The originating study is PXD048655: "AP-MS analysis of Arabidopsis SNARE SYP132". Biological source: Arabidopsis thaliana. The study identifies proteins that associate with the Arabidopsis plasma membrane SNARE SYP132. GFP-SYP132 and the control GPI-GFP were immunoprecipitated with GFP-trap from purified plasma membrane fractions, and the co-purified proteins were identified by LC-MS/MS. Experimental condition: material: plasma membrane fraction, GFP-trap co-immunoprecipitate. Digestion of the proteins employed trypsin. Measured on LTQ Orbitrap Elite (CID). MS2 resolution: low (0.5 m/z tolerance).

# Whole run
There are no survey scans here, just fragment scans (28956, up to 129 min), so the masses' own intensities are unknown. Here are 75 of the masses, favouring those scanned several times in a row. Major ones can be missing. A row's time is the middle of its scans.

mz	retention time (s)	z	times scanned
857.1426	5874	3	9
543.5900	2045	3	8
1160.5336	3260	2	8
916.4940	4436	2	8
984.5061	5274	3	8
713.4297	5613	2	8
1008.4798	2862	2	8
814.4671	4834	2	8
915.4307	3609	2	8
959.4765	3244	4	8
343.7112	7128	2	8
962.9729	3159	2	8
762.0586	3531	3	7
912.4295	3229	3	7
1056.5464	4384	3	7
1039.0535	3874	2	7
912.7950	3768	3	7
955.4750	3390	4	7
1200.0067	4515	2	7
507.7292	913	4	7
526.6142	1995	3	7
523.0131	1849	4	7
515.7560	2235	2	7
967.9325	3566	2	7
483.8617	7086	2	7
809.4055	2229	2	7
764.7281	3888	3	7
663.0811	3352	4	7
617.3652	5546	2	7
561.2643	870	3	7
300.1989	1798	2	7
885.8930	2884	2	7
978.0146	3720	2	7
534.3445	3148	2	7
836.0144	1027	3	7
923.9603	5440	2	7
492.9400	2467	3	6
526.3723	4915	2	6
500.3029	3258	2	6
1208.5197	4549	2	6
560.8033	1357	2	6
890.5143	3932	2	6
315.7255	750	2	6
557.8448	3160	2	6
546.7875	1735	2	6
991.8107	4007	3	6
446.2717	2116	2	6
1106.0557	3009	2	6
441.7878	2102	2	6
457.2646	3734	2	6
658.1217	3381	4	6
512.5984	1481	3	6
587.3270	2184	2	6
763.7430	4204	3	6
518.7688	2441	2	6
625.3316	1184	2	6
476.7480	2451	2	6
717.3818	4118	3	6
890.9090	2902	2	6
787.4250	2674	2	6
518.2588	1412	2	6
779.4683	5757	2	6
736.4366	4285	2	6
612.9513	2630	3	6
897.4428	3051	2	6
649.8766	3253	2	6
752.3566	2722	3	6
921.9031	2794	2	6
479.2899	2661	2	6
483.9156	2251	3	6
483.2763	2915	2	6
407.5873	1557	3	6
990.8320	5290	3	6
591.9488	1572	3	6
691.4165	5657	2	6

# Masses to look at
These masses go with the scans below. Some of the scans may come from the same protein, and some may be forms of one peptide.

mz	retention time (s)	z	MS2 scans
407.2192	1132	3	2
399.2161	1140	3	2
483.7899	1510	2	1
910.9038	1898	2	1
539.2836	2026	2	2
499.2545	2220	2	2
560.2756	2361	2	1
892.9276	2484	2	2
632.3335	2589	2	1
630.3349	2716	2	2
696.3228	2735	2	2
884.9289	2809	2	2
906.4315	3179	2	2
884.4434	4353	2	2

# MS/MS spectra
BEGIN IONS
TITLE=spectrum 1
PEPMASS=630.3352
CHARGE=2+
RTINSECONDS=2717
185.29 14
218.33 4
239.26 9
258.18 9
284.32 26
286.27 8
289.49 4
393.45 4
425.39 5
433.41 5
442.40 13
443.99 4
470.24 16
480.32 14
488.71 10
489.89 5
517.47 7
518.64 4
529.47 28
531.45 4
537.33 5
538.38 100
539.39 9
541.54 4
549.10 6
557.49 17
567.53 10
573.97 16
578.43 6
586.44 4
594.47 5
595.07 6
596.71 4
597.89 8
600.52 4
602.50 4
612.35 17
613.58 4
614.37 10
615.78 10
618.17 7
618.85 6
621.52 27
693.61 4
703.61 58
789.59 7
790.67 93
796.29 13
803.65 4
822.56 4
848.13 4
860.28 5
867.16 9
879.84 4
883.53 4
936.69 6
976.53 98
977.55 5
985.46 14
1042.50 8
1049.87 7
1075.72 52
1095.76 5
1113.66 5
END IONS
Peptide candidates:
1. AIVWSGEELGAK (99%)
Protein: Elongation factor G, chloroplastic (CPEFG, Q9SI75)
Matched peaks:
538.38 y10++
976.53 y9
790.67 y8
703.61 y7
1075.72 y10
529.47 a5
621.52 precursor-H2O++
284.32 b3
557.49 b5
470.24 b4
185.29 b2
985.46 b9
442.40 a4
614.37 b6
258.18 y3-NH3
1042.50 b10
517.47 y5
595.07 y11++
977.55 y9 isotope
1113.66 b11
1095.76 b11-H2O
218.33 y2

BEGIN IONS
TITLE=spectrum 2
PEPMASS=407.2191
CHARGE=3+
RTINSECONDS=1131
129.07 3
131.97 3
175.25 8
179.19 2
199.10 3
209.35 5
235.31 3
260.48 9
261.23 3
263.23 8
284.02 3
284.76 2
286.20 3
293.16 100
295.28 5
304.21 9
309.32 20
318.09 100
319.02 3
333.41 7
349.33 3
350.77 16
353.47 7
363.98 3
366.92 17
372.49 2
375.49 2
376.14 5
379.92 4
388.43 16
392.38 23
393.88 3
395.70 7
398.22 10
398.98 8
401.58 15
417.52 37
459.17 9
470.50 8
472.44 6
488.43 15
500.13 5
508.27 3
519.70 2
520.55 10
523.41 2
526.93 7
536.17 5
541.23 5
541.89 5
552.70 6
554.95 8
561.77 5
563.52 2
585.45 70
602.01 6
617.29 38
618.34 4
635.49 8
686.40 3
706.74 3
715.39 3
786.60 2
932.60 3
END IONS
Peptide candidates:
1. HPDGLDPTVLR (99%)
Protein: Callose synthase 11 (CALS11, Q9S9U0)
Matched peaks:
293.16 y5++
318.09 b6++
585.45 y5
417.52 b8++
309.32 b6-H2O++
366.92 b7++
350.77 y6++
488.43 y4
401.58 precursor-H2O+++
175.25 y1
470.50 y4-H2O
635.49 b6
541.89 y10++
932.60 b9
235.31 b2
523.41 b10++

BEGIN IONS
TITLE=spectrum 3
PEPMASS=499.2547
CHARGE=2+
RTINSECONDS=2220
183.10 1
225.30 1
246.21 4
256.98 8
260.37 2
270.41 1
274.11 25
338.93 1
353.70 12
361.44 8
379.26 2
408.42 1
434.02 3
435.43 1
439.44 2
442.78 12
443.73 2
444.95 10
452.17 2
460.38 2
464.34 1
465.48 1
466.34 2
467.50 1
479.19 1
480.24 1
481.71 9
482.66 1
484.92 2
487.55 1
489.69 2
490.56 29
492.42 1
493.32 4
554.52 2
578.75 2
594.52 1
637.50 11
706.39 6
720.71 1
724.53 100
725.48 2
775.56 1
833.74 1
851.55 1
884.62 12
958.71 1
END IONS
Peptide candidates:
1. LC(+57.02)SFETLK (99%)
Protein: Cytosolic sulfotransferase 16 (SOT16, Q9C9D0) (or a close relative)
Matched peaks:
724.53 y6
274.11 b2
442.78 y7++
884.62 y7
637.50 y5
361.44 y3
246.21 a2
434.02 y7-H2O++
725.48 y6 isotope

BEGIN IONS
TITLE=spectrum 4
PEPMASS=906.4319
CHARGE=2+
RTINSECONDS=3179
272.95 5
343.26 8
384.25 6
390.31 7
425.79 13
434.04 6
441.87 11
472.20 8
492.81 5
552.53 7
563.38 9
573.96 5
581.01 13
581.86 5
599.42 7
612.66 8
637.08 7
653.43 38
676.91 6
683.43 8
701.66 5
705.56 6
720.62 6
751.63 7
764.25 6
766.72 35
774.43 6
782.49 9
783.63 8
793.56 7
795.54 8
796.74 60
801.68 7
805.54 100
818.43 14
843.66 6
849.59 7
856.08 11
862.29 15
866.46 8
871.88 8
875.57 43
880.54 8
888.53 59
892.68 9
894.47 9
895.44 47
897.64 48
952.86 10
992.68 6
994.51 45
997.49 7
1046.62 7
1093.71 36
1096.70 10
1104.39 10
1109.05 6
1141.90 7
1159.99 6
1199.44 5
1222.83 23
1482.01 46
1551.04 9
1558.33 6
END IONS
Peptide candidates:
1. TTQN(+0.98)GSEVVELTEFEK (95%)
Protein: Cytosolic sulfotransferase 16 (SOT16, Q9C9D0)
Matched peaks:
805.54 y14++
796.74 y14-H2O++
897.64 precursor-H2O++
895.44 y7
1482.01 y13
994.51 y8
653.43 y5
1093.71 y9
766.72 y6
1222.83 y10
818.43 b8
856.08 y15++
1046.62 b10
552.53 y4

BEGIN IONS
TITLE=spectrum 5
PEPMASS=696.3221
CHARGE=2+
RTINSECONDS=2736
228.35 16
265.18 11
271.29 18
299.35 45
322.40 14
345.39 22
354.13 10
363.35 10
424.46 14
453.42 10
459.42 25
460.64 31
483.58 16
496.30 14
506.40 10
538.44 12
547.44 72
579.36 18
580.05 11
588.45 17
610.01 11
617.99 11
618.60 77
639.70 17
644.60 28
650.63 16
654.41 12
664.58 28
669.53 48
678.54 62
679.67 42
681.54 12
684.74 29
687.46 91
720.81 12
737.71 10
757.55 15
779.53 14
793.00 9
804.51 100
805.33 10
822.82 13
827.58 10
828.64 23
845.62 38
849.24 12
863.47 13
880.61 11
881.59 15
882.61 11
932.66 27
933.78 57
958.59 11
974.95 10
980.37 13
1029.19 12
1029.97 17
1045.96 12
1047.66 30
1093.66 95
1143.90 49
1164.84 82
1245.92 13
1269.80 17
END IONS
Peptide candidates:
1. NLAC(+57.02)EWASDGIR (99%)
Protein: Tropinone reductase homolog At1g07440 (At1g07440, P0DKI3)
Matched peaks:
804.51 y7
1093.66 y9
687.46 precursor-H2O++
1164.84 y10
618.60 y6
547.44 y5
933.78 y8
299.35 b3
845.62 b7
460.64 y4
1047.66 b9
932.66 b8
459.42 b4
828.64 b7-NH3
345.39 y3
271.29 a3 or y2-NH3
639.70 y11++
588.45 b5
228.35 b2
757.55 b6-NH3
805.33 y7 isotope
827.58 b7-H2O

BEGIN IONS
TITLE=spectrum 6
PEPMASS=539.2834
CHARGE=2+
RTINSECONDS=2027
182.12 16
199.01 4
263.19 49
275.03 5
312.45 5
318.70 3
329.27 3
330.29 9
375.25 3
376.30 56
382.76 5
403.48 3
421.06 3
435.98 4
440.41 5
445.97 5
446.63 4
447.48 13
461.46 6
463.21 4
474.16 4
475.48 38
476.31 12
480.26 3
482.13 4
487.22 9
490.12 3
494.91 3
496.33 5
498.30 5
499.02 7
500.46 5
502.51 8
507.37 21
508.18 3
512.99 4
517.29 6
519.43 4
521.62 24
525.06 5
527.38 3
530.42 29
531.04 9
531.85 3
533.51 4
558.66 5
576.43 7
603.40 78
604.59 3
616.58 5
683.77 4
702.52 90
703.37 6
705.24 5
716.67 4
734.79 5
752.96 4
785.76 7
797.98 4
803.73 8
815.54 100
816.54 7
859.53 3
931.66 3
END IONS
Peptide candidates:
1. DM(+15.99)IVTNLGAK (99%)
Protein: Elongation factor G, chloroplastic (CPEFG, Q9SI75)
Matched peaks:
815.54 y8
702.52 y7
603.40 y6
376.30 b3
263.19 b2
475.48 b4
530.42 precursor-H2O++
447.48 a4
476.31 b4 isotope
803.73 b7
502.51 y5
816.54 y8 isotope
576.43 b5
703.37 y7 isotope
931.66 b9
604.59 y6 isotope

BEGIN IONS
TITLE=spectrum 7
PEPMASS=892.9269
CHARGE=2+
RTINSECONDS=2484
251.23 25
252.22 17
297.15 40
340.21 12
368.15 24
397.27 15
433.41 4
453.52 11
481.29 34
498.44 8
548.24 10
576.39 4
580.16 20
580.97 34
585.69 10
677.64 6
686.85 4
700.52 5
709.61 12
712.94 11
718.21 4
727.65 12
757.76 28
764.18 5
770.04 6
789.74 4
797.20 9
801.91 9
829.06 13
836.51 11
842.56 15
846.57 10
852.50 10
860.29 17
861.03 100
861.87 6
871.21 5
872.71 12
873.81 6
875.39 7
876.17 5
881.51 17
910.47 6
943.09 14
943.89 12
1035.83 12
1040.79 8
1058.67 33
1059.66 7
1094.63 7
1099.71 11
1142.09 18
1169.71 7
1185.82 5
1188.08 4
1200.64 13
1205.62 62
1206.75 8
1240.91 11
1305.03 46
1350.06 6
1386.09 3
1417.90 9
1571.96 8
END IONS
Peptide candidates:
1. (-17.03)-QAGGAIVM(+15.99)DADATSTLHK (99%)
Protein: Alanine--tRNA ligase (ALATS, P36428)
Matched peaks:
1205.62 y11
1305.03 y12
297.15 b4
481.29 b6
1058.67 y10
757.76 y7
368.15 b5
397.27 y3
842.56 b9
1200.64 b13
727.65 b8
340.21 a5
872.71 y8
709.61 y13++ or b8-H2O
453.52 a6
1099.71 b12
585.69 y5
1417.90 y13
801.91 y16++
498.44 y4
1206.75 y11 isotope
1059.66 y10 isotope
873.81 y8 isotope
700.52 y13-H2O++

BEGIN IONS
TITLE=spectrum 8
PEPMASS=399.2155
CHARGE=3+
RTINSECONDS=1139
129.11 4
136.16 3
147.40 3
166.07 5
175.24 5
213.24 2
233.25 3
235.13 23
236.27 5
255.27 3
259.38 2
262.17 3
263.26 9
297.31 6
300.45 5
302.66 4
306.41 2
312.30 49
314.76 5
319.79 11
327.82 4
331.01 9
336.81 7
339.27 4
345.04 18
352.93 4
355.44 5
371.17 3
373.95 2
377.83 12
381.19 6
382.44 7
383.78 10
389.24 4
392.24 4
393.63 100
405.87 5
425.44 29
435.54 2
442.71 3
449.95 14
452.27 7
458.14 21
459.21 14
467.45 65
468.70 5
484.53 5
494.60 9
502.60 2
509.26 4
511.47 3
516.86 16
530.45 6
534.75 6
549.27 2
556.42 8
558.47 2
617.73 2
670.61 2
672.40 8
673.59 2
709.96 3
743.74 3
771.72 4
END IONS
Peptide candidates:
1. YVHSANVLHR (99%)
Protein: Mitogen-activated protein kinase 4 (MPK4, Q39024) (or a close relative)
Matched peaks:
393.63 precursor-H2O+++
467.45 y8++
312.30 y2
425.44 y3
235.13 a2 or b4-H2O++
345.04 y9+++
516.86 y9++
319.79 y5++
263.26 b2
672.40 b6
336.81 b6++
175.24 y1
355.44 y6++
511.47 b9++
558.47 b5
673.59 b6 isotope

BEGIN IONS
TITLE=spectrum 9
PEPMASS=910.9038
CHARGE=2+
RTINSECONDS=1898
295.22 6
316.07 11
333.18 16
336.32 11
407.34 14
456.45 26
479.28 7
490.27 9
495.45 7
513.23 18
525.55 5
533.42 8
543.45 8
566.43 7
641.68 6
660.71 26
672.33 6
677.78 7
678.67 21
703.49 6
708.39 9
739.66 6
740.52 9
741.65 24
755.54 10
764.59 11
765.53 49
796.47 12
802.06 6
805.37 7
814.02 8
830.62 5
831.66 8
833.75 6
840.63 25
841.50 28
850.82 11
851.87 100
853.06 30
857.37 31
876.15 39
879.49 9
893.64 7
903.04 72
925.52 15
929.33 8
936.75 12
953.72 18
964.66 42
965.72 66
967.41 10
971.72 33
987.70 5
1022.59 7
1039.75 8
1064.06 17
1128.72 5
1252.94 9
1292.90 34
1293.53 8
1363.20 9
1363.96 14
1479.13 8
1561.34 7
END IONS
Peptide candidates:
1. GDGNDANNVLSSGSEAASR (90%)
Protein: Protein-lysine N-methyltransferase AT9943_LOCUS4789 (AT9943_LOCUS4789, A0A7G2E4J1)
Matched peaks:
851.87 y9
964.66 y10
857.37 b9
853.06 y9 isotope
513.23 b6-NH3
333.18 y3
796.47 y16++
764.59 y8
316.07 a4 or y3-NH3
740.52 b8-H2O
533.42 y5
739.66 y15++

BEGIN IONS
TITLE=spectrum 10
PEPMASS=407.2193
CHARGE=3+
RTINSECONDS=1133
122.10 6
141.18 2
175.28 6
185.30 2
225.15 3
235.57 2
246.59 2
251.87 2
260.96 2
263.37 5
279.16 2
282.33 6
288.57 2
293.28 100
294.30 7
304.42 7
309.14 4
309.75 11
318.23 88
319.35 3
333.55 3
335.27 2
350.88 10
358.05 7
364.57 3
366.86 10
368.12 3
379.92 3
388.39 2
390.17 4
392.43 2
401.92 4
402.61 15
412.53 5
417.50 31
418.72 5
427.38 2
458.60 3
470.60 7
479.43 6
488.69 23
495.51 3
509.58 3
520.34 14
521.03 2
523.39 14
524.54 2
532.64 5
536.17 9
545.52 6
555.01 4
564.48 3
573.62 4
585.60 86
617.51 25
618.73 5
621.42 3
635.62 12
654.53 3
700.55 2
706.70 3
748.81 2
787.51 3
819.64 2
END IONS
Same precursor as scan 2 and at about the same time. Recurring here: that scan's b7++, b8++, b10++, y1, y4, y5, y5++ and y6++.
Peptide candidates:
1. HPDGLDPTVLR (99%)
Protein: Callose synthase 11 (CALS11, Q9S9U0)
Matched peaks:
293.28 y5++
318.23 b6++
585.60 y5
417.50 b8++
617.51 b6-H2O
488.69 y4
523.39 b10++
520.34 b5
635.62 b6
366.86 b7++
350.88 y6++
470.60 y4-H2O
175.28 y1
700.55 y6

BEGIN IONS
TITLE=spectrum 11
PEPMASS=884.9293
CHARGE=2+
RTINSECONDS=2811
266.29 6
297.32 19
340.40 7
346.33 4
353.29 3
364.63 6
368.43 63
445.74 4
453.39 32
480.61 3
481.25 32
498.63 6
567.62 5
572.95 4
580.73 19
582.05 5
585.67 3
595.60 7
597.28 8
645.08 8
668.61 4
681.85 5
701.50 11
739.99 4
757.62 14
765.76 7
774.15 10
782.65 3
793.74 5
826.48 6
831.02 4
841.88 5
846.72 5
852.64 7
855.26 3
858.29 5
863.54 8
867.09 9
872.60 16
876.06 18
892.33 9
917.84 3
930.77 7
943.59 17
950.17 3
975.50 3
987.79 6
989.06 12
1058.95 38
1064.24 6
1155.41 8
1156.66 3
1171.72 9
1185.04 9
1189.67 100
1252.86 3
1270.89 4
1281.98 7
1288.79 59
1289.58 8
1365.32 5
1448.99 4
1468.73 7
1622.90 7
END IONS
Against scan 7, this peptide measures about 16.00 Da lighter. Shared peaks include scan 7's b4, b5, b6, y4, y5, y7, y8 and y10. Moved by the same mass: that scan's b9 to 826.48, y11 to 1189.67, y12 to 1288.79.
Peptide candidates:
1. (-17.03)-QAGGAIVMDADATSTLHK (99%)
Protein: Alanine--tRNA ligase (ALATS, P36428)
Matched peaks:
1189.67 y11
368.43 b5
1288.79 y12
1058.95 y10
453.39 a6
481.25 b6
297.32 b4
580.73 b7
876.06 precursor-H2O++
943.59 y9
872.60 y8
757.62 y7
701.50 y13++
1171.72 y11-H2O
645.08 y12++
1622.90 b17
1468.73 b16-NH3
595.60 y11++
340.40 a5
765.76 y15++
498.63 y4
826.48 b9
266.29 y2-H2O
567.62 y5-H2O
1270.89 y12-H2O
668.61 y6-H2O
585.67 y5

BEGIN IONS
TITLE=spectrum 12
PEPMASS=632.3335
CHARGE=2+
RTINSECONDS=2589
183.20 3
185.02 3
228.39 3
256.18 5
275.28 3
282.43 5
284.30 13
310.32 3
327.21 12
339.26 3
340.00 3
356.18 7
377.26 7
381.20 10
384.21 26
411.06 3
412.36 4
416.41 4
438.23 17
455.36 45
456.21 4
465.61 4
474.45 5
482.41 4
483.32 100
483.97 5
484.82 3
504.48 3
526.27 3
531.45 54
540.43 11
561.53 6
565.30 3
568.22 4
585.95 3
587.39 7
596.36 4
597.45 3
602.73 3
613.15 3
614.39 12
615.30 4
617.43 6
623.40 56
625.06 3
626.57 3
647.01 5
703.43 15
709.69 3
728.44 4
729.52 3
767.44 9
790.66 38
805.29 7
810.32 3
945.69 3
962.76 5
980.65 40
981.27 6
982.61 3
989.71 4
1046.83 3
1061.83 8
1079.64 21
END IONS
Relative to scan 1, this peptide measures about 4.00 Da heavier. Recurring here: scan 1's b3, y7 and y8. Moved by the same mass: that scan's b4 to 474.45, b5 to 561.53, b9 to 989.71, b10 to 1046.83, y9 to 980.65.
Peptide candidates:
1. AIVW(+3.99)SGEELGAK (90%)
Protein: Elongation factor G, chloroplastic (CPEFG, Q9SI75)
Matched peaks:
623.40 precursor-H2O++
531.45 y10-H2O++
980.65 y9
790.66 y8
1079.64 y10
703.43 y7
284.30 b3
540.43 y10++
561.53 b5
474.45 b4
989.71 b9
275.28 y3
1046.83 b10

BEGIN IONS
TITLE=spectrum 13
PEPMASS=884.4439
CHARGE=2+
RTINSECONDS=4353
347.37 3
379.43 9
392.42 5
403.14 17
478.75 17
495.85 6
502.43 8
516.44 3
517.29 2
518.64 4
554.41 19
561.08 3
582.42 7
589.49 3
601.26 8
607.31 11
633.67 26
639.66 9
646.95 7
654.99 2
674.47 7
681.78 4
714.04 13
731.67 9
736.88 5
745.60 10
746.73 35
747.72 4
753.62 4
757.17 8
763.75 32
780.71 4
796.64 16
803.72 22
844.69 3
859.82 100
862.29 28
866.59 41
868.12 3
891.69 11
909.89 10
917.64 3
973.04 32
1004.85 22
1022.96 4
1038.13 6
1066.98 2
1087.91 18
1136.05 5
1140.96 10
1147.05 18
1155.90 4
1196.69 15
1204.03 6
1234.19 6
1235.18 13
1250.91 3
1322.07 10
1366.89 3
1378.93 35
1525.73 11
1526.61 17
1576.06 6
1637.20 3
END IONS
Peptide candidates:
1. IEFGSFDILLDDEVR (99%)
Protein: Monothiol glutaredoxin-S17 (GRXS17, Q9ZPH2)
Matched peaks:
859.82 y7
746.73 y6
1378.93 y12
763.75 y13++
633.67 y5
1004.85 b9-H2O
1087.91 y9
796.64 b7
891.69 b8-H2O
909.89 b8
1322.07 y11
1576.06 b14-H2O
1136.05 b10
747.72 y6 isotope
518.64 y4
1022.96 b9
681.78 b6
516.44 b5-H2O
1250.91 b11
1637.20 y14-H2O

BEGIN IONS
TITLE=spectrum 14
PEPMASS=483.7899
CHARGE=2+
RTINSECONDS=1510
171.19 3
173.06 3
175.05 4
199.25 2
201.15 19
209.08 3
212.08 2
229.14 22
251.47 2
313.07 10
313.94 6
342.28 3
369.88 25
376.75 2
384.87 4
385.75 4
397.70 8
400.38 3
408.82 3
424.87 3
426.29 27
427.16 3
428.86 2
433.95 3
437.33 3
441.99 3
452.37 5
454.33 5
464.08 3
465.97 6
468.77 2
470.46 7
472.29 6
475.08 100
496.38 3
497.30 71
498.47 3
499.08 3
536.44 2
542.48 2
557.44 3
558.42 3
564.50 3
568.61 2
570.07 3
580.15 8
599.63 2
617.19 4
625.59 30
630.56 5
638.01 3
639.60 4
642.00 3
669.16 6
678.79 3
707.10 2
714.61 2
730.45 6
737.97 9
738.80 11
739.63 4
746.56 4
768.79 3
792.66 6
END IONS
Peptide candidates:
1. DIIKPPQR (99%)
Protein: Mitogen-activated protein kinase 4 (MPK4, Q39024)
Matched peaks:
475.08 precursor-H2O++
497.30 y4
625.59 y5
426.29 y7++
369.88 y6++
229.14 b2
201.15 a2
738.80 y6
313.07 y5++
470.46 b4
792.66 b7
452.37 b4-H2O
175.05 y1
739.63 y6 isotope
342.28 b3
498.47 y4 isotope
400.38 y3

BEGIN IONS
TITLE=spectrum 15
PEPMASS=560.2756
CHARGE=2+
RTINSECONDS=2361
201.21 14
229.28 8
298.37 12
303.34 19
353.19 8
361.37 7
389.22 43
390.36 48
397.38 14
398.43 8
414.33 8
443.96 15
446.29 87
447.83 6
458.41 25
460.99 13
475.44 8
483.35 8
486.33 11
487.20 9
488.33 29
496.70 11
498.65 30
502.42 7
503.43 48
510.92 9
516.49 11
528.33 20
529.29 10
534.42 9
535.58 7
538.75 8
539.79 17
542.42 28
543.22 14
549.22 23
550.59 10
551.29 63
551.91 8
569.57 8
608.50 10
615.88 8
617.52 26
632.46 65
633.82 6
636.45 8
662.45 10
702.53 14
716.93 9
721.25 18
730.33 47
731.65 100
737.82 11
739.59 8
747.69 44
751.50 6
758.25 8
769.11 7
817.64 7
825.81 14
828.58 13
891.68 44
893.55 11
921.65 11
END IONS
Peptide candidates:
1. DLC(+57.02)VEISQR (99%)
Protein: Protein-lysine N-methyltransferase AT9943_LOCUS4789 (AT9943_LOCUS4789, A0A7G2E4J1)
Matched peaks:
731.65 y6
446.29 y7++
632.46 y5
551.29 precursor-H2O++
503.43 y4
390.36 y3
730.33 b6
891.68 y7
389.22 b3
488.33 b4
617.52 b5
303.34 y2
702.53 a6
201.21 a2
229.28 b2
817.64 b7
361.37 a3

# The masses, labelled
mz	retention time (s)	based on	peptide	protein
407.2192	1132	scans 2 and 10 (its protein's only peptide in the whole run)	HPDGLDPTVLR	CALS11 (rests on one peptide)
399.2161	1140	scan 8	YVHSANVLHR	MPK4 (or a close relative)
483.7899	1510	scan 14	DIIKPPQR	MPK4
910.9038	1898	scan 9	GDGNDANNVLSSGSEAASR	Protein-lysine N-methyltransferase AT9943_LOCUS4789 (A0A7G2E4J1)
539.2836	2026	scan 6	DM(+15.99)IVTNLGAK	CPEFG
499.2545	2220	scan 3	LC(+57.02)SFETLK	SOT16 (or a close relative)
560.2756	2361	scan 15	DLC(+57.02)VEISQR	Protein-lysine N-methyltransferase AT9943_LOCUS4789 (A0A7G2E4J1)
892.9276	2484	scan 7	(-17.03)-QAGGAIVM(+15.99)DADATSTLHK	ALATS
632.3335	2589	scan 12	AIVW(+3.99)SGEELGAK	CPEFG
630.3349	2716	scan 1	AIVWSGEELGAK	CPEFG
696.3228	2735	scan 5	NLAC(+57.02)EWASDGIR	At1g07440
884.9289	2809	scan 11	(-17.03)-QAGGAIVMDADATSTLHK	ALATS
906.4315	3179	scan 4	TTQN(+0.98)GSEVVELTEFEK	SOT16
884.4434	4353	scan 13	IEFGSFDILLDDEVR	GRXS17

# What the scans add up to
- Scans 1, 6 and 12: 2 peptides of Elongation factor G, chloroplastic (CPEFG, Q9SI75). These scans cover residues 235-244 and 269-280 of its 783 residues.
- Scans 3 and 4: 2 peptides of Cytosolic sulfotransferase 16 (SOT16, Q9C9D0). These scans cover residues 5-20 and 269-276 of its 338 residues. 1 of the peptides could also come from a close relative.
- Scans 8 and 14: 2 peptides of Mitogen-activated protein kinase 4 (MPK4, Q39024). These scans cover residues 107-114 and 159-168 of its 376 residues. 1 of the peptides could also come from a close relative.
- Scans 9 and 15: 2 peptides of Protein-lysine N-methyltransferase AT9943_LOCUS4789 (AT9943_LOCUS4789, A0A7G2E4J1). These scans cover residues 139-147 and 304-322 of its 623 residues.